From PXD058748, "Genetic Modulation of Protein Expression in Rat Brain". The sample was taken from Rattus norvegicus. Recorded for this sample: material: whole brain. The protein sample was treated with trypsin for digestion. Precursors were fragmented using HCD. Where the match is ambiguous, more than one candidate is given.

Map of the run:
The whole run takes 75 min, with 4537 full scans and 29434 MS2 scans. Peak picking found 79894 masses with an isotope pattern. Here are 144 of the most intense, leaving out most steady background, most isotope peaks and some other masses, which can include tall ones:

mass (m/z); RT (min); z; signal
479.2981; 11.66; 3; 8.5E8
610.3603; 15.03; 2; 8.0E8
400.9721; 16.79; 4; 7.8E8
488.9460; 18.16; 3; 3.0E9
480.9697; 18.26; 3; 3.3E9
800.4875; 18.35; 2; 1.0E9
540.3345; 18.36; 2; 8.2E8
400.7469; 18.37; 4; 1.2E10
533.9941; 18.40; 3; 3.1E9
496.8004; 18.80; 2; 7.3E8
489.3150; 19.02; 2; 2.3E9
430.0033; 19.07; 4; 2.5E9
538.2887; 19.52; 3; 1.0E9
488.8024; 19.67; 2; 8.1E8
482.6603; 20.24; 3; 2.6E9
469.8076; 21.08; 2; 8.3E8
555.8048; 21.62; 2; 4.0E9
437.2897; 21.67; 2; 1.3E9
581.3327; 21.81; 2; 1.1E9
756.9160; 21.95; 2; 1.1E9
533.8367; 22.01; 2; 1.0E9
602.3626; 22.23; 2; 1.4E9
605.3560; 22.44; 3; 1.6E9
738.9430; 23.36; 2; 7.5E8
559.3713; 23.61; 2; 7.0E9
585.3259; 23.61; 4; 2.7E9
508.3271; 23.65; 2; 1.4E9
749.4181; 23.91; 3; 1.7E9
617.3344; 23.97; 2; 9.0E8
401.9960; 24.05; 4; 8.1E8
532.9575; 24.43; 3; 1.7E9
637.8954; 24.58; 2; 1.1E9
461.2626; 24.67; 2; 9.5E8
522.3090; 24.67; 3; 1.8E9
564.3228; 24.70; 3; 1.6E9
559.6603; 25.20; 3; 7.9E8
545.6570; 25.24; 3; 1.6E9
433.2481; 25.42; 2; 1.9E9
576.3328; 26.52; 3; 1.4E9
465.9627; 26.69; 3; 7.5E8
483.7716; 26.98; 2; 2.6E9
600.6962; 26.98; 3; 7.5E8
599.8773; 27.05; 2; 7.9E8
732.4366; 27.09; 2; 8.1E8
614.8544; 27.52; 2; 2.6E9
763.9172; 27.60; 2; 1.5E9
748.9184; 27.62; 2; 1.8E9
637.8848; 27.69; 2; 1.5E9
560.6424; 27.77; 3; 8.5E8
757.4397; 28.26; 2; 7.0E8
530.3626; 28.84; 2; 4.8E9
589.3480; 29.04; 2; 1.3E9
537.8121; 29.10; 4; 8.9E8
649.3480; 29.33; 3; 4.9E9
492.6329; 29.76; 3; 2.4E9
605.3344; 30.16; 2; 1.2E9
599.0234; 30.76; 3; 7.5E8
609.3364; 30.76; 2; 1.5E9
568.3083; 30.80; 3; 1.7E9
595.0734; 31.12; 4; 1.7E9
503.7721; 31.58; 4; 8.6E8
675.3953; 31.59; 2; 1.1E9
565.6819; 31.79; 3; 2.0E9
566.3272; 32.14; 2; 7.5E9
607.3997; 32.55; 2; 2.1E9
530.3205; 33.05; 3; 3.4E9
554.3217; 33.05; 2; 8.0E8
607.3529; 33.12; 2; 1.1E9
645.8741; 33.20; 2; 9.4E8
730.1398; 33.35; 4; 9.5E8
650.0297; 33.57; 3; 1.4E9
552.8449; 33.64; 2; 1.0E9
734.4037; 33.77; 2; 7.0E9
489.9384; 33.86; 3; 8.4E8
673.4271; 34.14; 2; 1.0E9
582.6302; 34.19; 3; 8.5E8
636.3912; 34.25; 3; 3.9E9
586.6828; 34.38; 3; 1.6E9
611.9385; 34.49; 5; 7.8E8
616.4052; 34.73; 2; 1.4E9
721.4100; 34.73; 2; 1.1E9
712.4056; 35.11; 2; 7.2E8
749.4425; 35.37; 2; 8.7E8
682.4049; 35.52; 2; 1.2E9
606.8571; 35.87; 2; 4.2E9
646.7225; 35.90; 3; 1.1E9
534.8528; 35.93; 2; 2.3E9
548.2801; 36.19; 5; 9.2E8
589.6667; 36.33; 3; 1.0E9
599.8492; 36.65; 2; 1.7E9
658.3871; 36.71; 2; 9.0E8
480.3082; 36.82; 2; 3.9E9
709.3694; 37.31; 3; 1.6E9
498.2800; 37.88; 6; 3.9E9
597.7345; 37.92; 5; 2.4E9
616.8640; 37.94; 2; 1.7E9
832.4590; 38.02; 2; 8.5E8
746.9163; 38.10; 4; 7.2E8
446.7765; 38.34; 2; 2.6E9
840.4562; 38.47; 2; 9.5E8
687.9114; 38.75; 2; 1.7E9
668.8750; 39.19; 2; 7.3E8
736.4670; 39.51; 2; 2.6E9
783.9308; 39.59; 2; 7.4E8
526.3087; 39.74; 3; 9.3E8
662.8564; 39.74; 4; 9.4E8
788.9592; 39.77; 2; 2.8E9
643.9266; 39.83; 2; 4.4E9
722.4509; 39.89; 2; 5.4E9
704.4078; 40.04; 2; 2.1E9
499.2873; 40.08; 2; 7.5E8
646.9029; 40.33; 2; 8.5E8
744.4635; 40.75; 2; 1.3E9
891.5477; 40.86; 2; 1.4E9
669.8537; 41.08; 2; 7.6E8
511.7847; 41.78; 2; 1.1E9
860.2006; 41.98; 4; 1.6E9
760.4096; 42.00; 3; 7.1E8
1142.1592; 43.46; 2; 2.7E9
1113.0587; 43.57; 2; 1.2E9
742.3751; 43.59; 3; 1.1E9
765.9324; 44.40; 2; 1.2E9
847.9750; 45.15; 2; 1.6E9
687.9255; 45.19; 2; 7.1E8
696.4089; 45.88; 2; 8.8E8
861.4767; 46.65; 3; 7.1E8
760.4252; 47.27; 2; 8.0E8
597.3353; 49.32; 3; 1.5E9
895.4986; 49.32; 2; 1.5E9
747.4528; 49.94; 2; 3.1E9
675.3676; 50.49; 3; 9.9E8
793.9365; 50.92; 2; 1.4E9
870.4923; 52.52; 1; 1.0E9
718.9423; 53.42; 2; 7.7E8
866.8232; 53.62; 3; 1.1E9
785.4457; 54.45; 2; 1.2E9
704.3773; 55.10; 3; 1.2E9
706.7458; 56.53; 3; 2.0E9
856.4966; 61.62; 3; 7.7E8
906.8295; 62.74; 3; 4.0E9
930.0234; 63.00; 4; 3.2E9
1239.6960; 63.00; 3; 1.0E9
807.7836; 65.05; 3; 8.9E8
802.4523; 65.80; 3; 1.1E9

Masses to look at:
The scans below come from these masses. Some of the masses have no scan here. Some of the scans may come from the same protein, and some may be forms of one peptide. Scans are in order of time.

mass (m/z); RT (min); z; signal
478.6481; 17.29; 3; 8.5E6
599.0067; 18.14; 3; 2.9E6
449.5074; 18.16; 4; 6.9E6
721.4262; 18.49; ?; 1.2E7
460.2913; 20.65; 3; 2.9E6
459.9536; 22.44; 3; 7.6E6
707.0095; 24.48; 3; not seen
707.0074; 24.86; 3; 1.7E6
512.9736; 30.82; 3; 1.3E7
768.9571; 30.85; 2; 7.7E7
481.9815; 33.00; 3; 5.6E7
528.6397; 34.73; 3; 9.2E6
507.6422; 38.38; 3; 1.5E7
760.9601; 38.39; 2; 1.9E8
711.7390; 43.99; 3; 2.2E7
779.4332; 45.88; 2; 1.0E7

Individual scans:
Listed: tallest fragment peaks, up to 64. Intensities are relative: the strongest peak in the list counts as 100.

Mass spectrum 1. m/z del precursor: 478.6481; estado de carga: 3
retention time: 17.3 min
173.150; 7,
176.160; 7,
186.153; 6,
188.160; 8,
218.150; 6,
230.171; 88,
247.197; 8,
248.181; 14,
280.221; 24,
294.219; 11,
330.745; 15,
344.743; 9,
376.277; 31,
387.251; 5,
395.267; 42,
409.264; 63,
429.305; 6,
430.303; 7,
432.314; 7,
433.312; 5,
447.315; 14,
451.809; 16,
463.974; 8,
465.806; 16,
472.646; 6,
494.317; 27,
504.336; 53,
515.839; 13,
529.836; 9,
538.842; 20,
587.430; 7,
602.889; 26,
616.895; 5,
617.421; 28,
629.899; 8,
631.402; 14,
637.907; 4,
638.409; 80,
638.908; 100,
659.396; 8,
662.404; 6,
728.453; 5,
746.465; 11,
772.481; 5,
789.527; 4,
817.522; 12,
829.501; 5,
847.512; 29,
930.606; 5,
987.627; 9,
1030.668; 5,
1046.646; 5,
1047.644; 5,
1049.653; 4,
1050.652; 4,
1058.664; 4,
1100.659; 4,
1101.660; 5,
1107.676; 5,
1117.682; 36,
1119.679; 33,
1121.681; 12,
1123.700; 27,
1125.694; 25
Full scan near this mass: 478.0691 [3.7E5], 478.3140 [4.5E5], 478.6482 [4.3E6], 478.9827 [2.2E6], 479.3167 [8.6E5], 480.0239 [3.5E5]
Putative peptide: [+229.1629]-K[+229.1629]TELGAK[+229.1629]
Conf.: near certain
Protein: Eukaryotic translation initiation factor 3 subunit A (Eif3a, Q1JU68)
Annotation: 376.28: y1+, 447.32: y2+, 504.34: y3+, 617.42: y4+, 746.47: y5+, 847.51: y6+, 587.43: b1+, 294.22: b1++, 344.74: b2++, 817.52: b3+, 409.26: b3++, 930.61: b4+, 465.81: b4++, 987.63: b5+, 494.32: b5++, 1058.66: b6+, 529.84: b6++, 429.31: y2-H2O+, 728.45: y5-H2O+, 829.50: y6-H2O+, 789.53: a3+, 1030.67: a6+, 472.65: precursor-H2O+++, 230.17: whole tag

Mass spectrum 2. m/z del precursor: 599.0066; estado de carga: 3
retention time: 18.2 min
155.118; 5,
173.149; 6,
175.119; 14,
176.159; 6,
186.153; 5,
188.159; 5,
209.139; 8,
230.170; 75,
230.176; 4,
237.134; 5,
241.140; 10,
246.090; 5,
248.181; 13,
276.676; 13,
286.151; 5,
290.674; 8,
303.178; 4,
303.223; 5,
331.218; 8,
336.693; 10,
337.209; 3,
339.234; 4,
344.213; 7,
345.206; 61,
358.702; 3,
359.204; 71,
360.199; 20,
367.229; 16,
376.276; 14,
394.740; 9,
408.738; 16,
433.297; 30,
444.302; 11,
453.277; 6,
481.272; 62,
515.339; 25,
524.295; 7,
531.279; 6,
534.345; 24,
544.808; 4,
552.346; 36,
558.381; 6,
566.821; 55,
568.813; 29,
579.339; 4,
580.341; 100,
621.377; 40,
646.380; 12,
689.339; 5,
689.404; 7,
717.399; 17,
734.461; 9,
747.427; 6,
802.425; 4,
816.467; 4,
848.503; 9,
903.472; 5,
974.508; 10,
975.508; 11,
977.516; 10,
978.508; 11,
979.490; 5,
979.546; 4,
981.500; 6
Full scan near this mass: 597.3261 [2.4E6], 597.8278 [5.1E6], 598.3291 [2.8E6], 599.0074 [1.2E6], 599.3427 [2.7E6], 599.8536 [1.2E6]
Putative peptide: [+229.1629]-HNVHVMNISTGK[+229.1629]
Conf.: near certain
Protein: WD repeat domain 13 (Wdr13, G3V6Q3)
Annotation: 376.28: y1+, 433.30: y2+, 534.35: y3+, 621.38: y4+, 734.46: y5+, 848.50: y6+, 979.55: y7+, 367.23: b1+, 481.27: b2+, 241.14: b2++, 580.34: b3+, 290.67: b3++, 717.40: b4+, 359.20: b4++, 816.47: b5+, 408.74: b5++, 531.28: b7++, 339.23: a1+, 453.28: a2+, 552.35: a3+, 689.40: a4+, 209.14: internal-VH-CO, 237.13: internal-VH, 246.09: internal-MN, 230.17: whole tag

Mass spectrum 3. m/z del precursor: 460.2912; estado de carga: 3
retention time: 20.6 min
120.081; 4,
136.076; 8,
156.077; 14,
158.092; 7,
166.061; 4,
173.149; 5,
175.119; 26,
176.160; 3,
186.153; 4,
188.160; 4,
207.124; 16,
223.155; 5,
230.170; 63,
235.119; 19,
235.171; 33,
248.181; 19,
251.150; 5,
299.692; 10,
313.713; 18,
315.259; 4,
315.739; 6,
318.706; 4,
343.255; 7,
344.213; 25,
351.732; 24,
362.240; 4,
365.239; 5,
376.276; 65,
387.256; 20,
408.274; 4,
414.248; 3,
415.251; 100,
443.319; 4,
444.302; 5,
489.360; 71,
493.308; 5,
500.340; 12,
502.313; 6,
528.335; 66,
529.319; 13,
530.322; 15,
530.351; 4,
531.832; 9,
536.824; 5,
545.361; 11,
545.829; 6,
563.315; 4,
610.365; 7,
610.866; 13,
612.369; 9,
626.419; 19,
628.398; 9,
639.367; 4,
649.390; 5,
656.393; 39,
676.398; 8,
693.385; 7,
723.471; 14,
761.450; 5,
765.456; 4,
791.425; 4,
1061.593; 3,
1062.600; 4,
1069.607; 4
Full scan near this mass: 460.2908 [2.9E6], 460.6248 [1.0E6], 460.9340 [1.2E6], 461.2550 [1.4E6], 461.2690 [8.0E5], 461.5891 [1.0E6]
Putative peptide: [+229.1629]-NALQPHLK[+229.1629]
Conf.: near certain
Protein: Dynein, axonemal, assembly factor 5 (Dnaaf5, A0ABK0LDA6)
Annotation: 376.28: y1+, 489.36: y2+, 626.42: y3+, 313.71: y3++, 723.47: y4+, 362.24: y4++, 344.21: b1+, 415.25: b2+, 528.34: b3+, 656.39: b4+, 639.37: b4-NH3+, 387.26: a2+, 500.34: a3+, 628.40: a4+, 207.12: internal-PH-CO, 223.16: internal-HL-CO, 235.12: internal-PH, 251.15: internal-HL, 230.17: whole tag

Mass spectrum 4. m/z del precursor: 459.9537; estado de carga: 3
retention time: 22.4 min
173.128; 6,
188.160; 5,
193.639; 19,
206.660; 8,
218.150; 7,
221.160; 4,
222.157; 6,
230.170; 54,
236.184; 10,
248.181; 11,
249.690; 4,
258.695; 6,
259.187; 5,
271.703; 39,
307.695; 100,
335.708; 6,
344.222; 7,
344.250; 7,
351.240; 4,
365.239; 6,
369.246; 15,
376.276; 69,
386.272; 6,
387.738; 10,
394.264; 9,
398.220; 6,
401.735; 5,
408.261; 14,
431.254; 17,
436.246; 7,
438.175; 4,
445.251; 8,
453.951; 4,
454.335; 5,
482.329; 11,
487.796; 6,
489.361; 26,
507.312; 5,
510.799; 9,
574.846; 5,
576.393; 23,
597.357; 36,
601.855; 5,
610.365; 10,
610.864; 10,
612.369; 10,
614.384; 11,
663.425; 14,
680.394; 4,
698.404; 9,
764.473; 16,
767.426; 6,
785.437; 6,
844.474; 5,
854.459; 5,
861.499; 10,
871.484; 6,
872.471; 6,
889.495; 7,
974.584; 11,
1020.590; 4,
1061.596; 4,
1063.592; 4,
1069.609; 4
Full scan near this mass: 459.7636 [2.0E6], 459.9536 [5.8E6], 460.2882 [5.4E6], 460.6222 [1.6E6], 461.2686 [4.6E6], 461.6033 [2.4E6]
Putative peptide: [+229.1629]-RLDTSSLK[+229.1629]
Conf.: near certain
Protein: Rho guanine nucleotide exchange factor 12 (Arhgef12, Q5BMA6)
Annotation: 376.28: y1+, 489.36: y2+, 576.39: y3+, 663.43: y4+, 764.47: y5+, 386.27: b1+, 193.64: b1++, 614.38: b3+, 307.70: b3++, 401.74: b5++, 889.50: b6+, 445.25: b6++, 482.33: b2-NH3+, 597.36: b3-NH3+, 698.40: b4-NH3+, 785.44: b5-NH3+, 871.48: b6-H2O+, 872.47: b6-NH3+, 436.25: b6-H2O++, 861.50: a6+, 453.95: precursor-H2O+++, 230.17: whole tag

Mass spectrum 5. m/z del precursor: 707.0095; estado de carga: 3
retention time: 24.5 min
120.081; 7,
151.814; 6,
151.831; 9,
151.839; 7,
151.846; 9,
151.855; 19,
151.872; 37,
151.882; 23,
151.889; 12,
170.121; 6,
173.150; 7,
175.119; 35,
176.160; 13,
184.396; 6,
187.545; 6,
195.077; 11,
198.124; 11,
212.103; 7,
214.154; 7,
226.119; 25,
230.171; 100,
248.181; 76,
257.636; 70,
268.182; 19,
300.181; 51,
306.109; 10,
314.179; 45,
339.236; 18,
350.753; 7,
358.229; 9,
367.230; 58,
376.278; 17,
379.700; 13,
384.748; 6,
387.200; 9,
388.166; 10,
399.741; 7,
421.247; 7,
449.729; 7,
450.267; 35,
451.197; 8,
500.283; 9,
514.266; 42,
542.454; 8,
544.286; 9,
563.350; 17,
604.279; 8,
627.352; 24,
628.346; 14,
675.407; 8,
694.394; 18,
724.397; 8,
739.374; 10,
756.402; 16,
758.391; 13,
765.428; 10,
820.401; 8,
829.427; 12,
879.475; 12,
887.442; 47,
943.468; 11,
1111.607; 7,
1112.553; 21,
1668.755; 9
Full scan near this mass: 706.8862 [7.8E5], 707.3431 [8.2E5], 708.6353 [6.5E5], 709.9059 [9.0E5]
Putative peptide: [+229.1629]-HM[+15.9949]IMANPQMQQLM[+15.9949]ER
Conf.: near certain
Protein: Ubiquilin-4 (Ubqln4, D4A3P1)
Annotation: 175.12: y1+, 451.20: y3+, 820.40: y6+, 367.23: b1+, 514.27: b2+, 257.64: b2++, 627.35: b3+, 314.18: b3++, 758.39: b4+, 379.70: b4++, 829.43: b5+, 943.47: b6+, 387.20: y3-CH4SO+, 500.28: y4-CH4SO+, 628.35: y5-CH4SO+, 756.40: y6-CH4SO+, 887.44: y7-CH4SO+, 1112.55: y9-CH4SO+, 450.27: b2-CH4SO+, 563.35: b3-CH4SO+, 694.39: b4-CH4SO+, 765.43: b5-CH4SO+, 879.48: b6-CH4SO+, 339.24: a1+, 388.17: internal-QMQ, 230.17: whole tag

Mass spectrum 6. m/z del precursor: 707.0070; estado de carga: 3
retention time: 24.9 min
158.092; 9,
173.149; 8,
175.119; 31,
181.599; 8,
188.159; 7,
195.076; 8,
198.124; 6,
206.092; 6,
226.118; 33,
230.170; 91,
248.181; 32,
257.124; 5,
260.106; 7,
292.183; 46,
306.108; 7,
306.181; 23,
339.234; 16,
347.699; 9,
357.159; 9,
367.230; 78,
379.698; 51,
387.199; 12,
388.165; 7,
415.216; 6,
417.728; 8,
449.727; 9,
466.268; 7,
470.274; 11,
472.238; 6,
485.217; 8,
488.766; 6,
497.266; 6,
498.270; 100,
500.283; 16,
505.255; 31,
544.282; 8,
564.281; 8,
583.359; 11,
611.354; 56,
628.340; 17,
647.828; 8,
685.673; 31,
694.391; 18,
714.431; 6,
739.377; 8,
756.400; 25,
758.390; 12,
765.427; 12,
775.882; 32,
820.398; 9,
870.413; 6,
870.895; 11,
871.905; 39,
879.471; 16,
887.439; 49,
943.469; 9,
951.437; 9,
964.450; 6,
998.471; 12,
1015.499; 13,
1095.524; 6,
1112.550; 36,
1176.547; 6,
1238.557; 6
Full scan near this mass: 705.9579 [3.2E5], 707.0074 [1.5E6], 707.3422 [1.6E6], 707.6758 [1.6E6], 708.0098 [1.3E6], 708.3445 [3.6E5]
The same precursor as scan 5 and at about the same time. A modification may sit on another residue here, which would move the fragments between the two sites. The peaks in common include that scan's b1+, b4+, b4++, b6+, y1+ and y6+.
Putative peptide: [+229.1629]-HMIM[+15.9949]ANPQMQQLM[+15.9949]ER
Conf.: near certain
Protein: Ubiquilin-4 (Ubqln4, D4A3P1)
Annotation: 175.12: y1+, 564.28: y4+, 820.40: y6+, 951.44: y7+, 1176.55: y9+, 367.23: b1+, 498.27: b2+, 611.35: b3+, 306.18: b3++, 758.39: b4+, 379.70: b4++, 415.22: b5++, 943.47: b6+, 472.24: b6++, 158.09: y1-NH3+, 387.20: y3-CH4SO+, 500.28: y4-CH4SO+, 628.34: y5-CH4SO+, 756.40: y6-CH4SO+, 887.44: y7-CH4SO+, 1015.50: y8-CH4SO+, 1112.55: y9-CH4SO+, 694.39: b4-CH4SO+, 765.43: b5-CH4SO+, 879.47: b6-CH4SO+, 964.45: b14-NH3++, 339.23: a1+, 470.27: a2+, 583.36: a3+, 685.67: precursor-CH4SO+++, 357.16: internal-PQM, 388.17: internal-QMQ, 485.22: internal-PQMQ, 230.17: whole tag

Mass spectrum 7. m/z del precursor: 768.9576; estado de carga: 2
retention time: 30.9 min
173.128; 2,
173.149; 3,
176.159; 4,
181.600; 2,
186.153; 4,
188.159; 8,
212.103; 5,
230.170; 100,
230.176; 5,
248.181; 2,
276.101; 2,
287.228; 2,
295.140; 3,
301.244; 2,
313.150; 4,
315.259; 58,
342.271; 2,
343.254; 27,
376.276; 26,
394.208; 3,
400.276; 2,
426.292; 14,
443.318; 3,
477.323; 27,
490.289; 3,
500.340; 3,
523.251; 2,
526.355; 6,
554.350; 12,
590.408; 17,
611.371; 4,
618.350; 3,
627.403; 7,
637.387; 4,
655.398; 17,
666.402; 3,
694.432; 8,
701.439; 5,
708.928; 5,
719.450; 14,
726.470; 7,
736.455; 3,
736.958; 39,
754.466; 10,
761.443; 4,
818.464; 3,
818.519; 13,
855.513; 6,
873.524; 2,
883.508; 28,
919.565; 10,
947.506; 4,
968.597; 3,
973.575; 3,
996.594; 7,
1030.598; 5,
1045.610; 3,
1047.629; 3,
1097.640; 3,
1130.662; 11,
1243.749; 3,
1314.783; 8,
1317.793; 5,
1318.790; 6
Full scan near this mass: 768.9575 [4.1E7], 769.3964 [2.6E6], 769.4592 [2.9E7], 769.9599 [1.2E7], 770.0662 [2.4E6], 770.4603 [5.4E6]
Putative peptide: [+229.1629]-IM[+15.9949]QTVEITK[+229.1629]
Conf.: near certain
Protein: Septin-4 (Septin4, A0A096MJN4)
Annotation: 376.28: y1+, 477.32: y2+, 590.41: y3+, 719.45: y4+, 818.52: y5+, 919.57: y6+, 1047.63: y7+, 343.25: b1+, 490.29: b2+, 618.35: b3+, 818.46: b5+, 947.51: b6+, 701.44: y4-H2O+, 1030.60: y7-NH3+, 1130.66: y8-CH4SO+, 426.29: b2-CH4SO+, 554.35: b3-CH4SO+, 655.40: b4-CH4SO+, 754.47: b5-CH4SO+, 883.51: b6-CH4SO+, 996.59: b7-CH4SO+, 1097.64: b8-CH4SO+, 315.26: a1+, 736.96: precursor-CH4SO++, 230.17: whole tag

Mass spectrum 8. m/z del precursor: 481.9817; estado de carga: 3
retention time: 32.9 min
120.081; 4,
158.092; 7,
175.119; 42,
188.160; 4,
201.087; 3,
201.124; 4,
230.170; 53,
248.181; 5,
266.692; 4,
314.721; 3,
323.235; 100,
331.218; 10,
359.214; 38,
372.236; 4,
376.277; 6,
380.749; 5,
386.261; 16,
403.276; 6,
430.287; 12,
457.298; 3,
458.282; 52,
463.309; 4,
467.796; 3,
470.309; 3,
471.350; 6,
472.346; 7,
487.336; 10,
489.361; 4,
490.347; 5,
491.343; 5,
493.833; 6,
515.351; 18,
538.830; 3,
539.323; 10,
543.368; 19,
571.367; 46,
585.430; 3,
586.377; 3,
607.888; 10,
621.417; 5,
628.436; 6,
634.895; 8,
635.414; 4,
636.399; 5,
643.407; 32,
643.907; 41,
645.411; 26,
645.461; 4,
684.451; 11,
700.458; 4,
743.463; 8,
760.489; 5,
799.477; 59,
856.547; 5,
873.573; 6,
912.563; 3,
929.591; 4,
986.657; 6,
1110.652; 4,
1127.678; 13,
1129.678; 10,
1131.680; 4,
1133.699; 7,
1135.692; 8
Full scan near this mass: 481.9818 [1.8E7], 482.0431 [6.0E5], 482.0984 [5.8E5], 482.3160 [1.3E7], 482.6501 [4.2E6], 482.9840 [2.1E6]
Putative peptide: [+229.1629]-EVLLDIK[+229.1629]R
Conf.: near certain
Protein: Protein kinase C and casein kinase substrate in neurons protein 1 (Pacsin1, Q9Z0W5)
Annotation: 175.12: y1+, 266.69: y2++, 645.46: y3+, 323.24: y3++, 760.49: y4+, 380.75: y4++, 873.57: y5+, 986.66: y6+, 493.83: y6++, 543.37: y7++, 359.21: b1+, 458.28: b2+, 571.37: b3+, 684.45: b4+, 799.48: b5+, 912.56: b6+, 635.41: b7++, 158.09: y1-NH3+, 515.35: y2-NH3+, 628.44: y3-NH3+, 314.72: y3-NH3++, 743.46: y4-NH3+, 372.24: y4-NH3++, 856.55: y5-NH3+, 331.22: a1+, 430.29: a2+, 471.35: internal-IK[+229.1629], 586.38: internal-DIK[+229.1629], 230.17: whole tag

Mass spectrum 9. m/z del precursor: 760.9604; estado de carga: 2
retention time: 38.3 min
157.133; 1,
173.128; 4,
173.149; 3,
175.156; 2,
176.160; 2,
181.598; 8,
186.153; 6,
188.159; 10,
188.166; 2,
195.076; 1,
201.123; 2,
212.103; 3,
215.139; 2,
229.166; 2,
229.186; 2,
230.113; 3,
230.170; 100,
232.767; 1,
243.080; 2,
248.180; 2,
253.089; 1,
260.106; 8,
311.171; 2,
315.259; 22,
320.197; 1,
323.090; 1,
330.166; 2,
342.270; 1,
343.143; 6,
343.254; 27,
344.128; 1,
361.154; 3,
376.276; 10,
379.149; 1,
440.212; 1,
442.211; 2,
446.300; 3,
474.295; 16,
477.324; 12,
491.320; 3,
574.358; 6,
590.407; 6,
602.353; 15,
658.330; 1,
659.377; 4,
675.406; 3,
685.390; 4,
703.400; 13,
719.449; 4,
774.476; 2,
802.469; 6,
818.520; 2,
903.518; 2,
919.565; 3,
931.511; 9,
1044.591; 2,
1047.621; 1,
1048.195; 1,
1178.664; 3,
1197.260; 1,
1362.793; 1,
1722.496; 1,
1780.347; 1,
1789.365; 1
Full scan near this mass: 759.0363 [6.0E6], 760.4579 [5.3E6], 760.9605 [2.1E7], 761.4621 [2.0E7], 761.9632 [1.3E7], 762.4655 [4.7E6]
Relative to scan 7, the neutral mass is about 15.99 Da lighter. The peaks in common include scan 7's b1+, y1+, y2+, y3+, y4+, y5+, y6+ and y7+. Shifted by that mass: that scan's b2+ to 474.30, b3+ to 602.35, b5+ to 802.47, b6+ to 931.51.
Putative peptide: [+229.1629]-IMQTVEITK[+229.1629]
Conf.: near certain
Protein: Septin-4 (Septin4, A0A096MJN4)
Annotation: 376.28: y1+, 477.32: y2+, 590.41: y3+, 719.45: y4+, 818.52: y5+, 919.57: y6+, 1047.62: y7+, 1178.66: y8+, 343.25: b1+, 474.30: b2+, 602.35: b3+, 703.40: b4+, 802.47: b5+, 931.51: b6+, 1044.59: b7+, 685.39: b4-H2O+, 315.26: a1+, 446.30: a2+, 574.36: a3+, 675.41: a4+, 774.48: a5+, 903.52: a6+, 173.13: internal-TV-CO, 201.12: internal-TV, 212.10: internal-QT-H2O, 215.14: internal-IT, 230.11: internal-QT, 260.11: internal-MQ, 330.17: internal-TVE, 343.14: internal-MQT-H2O, 361.15: internal-MQT, 230.17: whole tag

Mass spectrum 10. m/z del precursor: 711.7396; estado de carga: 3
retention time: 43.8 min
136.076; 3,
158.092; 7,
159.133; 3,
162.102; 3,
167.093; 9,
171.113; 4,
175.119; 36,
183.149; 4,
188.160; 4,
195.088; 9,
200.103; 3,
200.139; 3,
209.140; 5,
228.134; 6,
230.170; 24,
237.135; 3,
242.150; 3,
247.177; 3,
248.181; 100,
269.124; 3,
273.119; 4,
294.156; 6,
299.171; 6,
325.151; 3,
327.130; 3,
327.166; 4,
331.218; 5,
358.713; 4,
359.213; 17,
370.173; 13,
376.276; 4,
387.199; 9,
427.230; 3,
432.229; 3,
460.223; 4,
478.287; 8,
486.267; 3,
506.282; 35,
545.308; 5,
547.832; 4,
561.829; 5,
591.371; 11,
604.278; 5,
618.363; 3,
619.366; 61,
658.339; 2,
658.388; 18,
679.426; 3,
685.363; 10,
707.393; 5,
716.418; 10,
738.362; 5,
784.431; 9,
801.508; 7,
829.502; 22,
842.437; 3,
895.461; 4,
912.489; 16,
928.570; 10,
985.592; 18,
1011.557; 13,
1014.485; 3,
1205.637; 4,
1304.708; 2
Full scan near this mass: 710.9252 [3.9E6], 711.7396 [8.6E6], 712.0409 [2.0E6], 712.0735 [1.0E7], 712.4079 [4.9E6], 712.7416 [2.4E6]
Putative peptide: [+229.1629]-EFLPIVGHVQVAQVPDR
Conf.: near certain
Protein: Putative hydroxypyruvate isomerase (Hyi, F1LZJ4)
Annotation: 175.12: y1+, 387.20: y3+, 486.27: y4+, 685.36: y6+, 784.43: y7+, 912.49: y8+, 1011.56: y9+, 1205.64: y11+, 1304.71: y12+, 359.21: b1+, 506.28: b2+, 619.37: b3+, 716.42: b4+, 829.50: b5+, 928.57: b6+, 985.59: b7+, 561.83: b8++, 158.09: y1-NH3+, 273.12: y2-NH3+, 370.17: y3-NH3+, 895.46: y8-NH3+, 331.22: a1+, 478.29: a2+, 591.37: a3+, 801.51: a5+, 167.09: internal-GH-CO, 171.11: internal-VA, 195.09: internal-GH, 200.10: internal-AQ, 200.14: internal-VQ-CO, 209.14: internal-HV-CO, 228.13: internal-VQ, 237.14: internal-HV, 294.16: internal-VGH, 299.17: internal-QVA, 427.23: internal-QVAQ, 230.17: whole tag

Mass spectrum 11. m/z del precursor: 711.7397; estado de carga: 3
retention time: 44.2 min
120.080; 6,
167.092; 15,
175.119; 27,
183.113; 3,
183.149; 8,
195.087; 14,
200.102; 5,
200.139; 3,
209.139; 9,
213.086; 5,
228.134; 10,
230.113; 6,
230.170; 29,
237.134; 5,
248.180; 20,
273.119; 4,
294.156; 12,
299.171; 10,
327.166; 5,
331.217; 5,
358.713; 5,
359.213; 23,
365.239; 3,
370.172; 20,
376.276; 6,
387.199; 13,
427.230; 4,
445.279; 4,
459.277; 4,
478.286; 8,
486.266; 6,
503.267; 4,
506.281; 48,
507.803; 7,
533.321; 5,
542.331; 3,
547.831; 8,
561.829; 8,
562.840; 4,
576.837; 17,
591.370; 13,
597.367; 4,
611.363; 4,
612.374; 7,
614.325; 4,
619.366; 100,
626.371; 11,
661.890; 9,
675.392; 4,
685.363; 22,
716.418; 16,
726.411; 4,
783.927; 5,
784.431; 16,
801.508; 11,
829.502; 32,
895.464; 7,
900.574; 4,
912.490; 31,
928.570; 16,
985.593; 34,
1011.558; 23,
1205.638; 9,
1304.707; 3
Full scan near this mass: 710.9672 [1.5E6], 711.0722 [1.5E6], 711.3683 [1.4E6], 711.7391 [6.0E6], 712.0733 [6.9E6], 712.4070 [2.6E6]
The same precursor as scan 10 and at about the same time. Shared peaks include that scan's y3+, y4+, y6+, y7+, y8+, y9+, y11+ and y12+.
Putative peptide: [+229.1629]-EFLPIVGHVQVAQVPDR
Conf.: near certain
Protein: Putative hydroxypyruvate isomerase (Hyi, F1LZJ4)
Annotation: 175.12: y1+, 387.20: y3+, 486.27: y4+, 614.33: y5+, 685.36: y6+, 784.43: y7+, 912.49: y8+, 1011.56: y9+, 1205.64: y11+, 1304.71: y12+, 359.21: b1+, 506.28: b2+, 619.37: b3+, 716.42: b4+, 829.50: b5+, 928.57: b6+, 985.59: b7+, 561.83: b8++, 611.36: b9++, 675.39: b10++, 273.12: y2-NH3+, 370.17: y3-NH3+, 895.46: y8-NH3+, 331.22: a1+, 478.29: a2+, 591.37: a3+, 801.51: a5+, 900.57: a6+, 167.09: internal-GH-CO, 195.09: internal-GH, 200.10: internal-AQ, 200.14: internal-VQ-CO, 209.14: internal-HV-CO, 213.09: internal-PD, 228.13: internal-VQ, 237.13: internal-HV, 294.16: internal-VGH, 299.17: internal-QVA, 427.23: internal-QVAQ, 120.08: imm F, 230.17: whole tag

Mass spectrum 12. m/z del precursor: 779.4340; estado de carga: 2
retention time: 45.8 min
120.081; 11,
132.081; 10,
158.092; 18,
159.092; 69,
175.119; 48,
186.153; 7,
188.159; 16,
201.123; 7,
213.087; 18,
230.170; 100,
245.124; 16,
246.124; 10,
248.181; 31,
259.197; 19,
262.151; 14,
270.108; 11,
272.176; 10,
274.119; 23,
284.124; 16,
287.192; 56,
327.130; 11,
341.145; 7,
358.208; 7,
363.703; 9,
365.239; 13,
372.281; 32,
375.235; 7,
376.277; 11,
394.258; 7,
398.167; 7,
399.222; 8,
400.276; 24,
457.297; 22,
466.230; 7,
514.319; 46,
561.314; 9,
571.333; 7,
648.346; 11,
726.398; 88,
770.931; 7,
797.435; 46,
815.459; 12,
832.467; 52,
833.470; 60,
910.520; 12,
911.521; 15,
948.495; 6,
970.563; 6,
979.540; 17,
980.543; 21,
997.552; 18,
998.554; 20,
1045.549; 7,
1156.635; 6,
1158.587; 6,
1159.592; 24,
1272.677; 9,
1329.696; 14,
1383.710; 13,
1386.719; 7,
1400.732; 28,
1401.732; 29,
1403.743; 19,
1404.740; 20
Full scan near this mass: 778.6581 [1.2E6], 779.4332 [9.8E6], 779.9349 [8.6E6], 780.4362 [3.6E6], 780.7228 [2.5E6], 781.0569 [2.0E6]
Putative peptide: [+229.1629]-GLGGPDAISWISR
Conf.: near certain
Protein: Deoxyhypusine hydroxylase (Dohh, Q5PPJ4)
Annotation: 175.12: y1+, 262.15: y2+, 375.24: y3+, 561.31: y4+, 648.35: y5+, 832.47: y7+, 1158.59: y11+, 287.19: b1+, 400.28: b2+, 457.30: b3+, 514.32: b4+, 726.40: b6+, 797.44: b7+, 910.52: b8+, 997.55: b9+, 158.09: y1-NH3+, 245.12: y2-NH3+, 358.21: y3-NH3+, 979.54: b9-H2O+, 259.20: a1+, 372.28: a2+, 201.12: internal-IS, 213.09: internal-PD, 246.12: internal-SW-CO, 270.11: internal-GPD, 274.12: internal-SW, 284.12: internal-PDA, 327.13: internal-GGPD, 341.15: internal-GPDA, 159.09: imm W, 230.17: whole tag, 980.54: b9-H2O+ M+1, 998.55: b9+ M+1

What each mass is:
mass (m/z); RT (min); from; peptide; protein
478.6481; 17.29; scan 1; [+229.1629]-K[+229.1629]TELGAK[+229.1629]; Eif3a
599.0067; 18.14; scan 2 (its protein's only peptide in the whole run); [+229.1629]-HNVHVMNISTGK[+229.1629]; Wdr13 (rests on one peptide)
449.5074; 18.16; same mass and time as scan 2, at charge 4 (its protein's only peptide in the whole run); [+229.1629]-HNVHVMNISTGK[+229.1629]; Wdr13 (rests on one peptide)
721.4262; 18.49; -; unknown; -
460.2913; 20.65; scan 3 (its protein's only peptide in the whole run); [+229.1629]-NALQPHLK[+229.1629]; Dnaaf5 (rests on one peptide)
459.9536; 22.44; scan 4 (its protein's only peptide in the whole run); [+229.1629]-RLDTSSLK[+229.1629]; Arhgef12 (rests on one peptide)
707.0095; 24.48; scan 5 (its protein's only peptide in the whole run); [+229.1629]-HM[+15.9949]IMANPQMQQLM[+15.9949]ER; Ubqln4 (rests on one peptide)
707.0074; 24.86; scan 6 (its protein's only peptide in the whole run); [+229.1629]-HMIM[+15.9949]ANPQMQQLM[+15.9949]ER; Ubqln4 (rests on one peptide)
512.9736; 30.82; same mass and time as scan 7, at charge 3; [+229.1629]-IM[+15.9949]QTVEITK[+229.1629]; Septin4
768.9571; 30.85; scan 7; [+229.1629]-IM[+15.9949]QTVEITK[+229.1629]; Septin4
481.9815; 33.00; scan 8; [+229.1629]-EVLLDIK[+229.1629]R; Pacsin1
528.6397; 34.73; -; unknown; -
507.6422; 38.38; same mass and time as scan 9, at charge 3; [+229.1629]-IMQTVEITK[+229.1629]; Septin4
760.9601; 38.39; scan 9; [+229.1629]-IMQTVEITK[+229.1629]; Septin4
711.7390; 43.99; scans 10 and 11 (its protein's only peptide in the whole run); [+229.1629]-EFLPIVGHVQVAQVPDR; Hyi (rests on one peptide)
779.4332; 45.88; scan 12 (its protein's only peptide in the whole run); [+229.1629]-GLGGPDAISWISR; Dohh (rests on one peptide)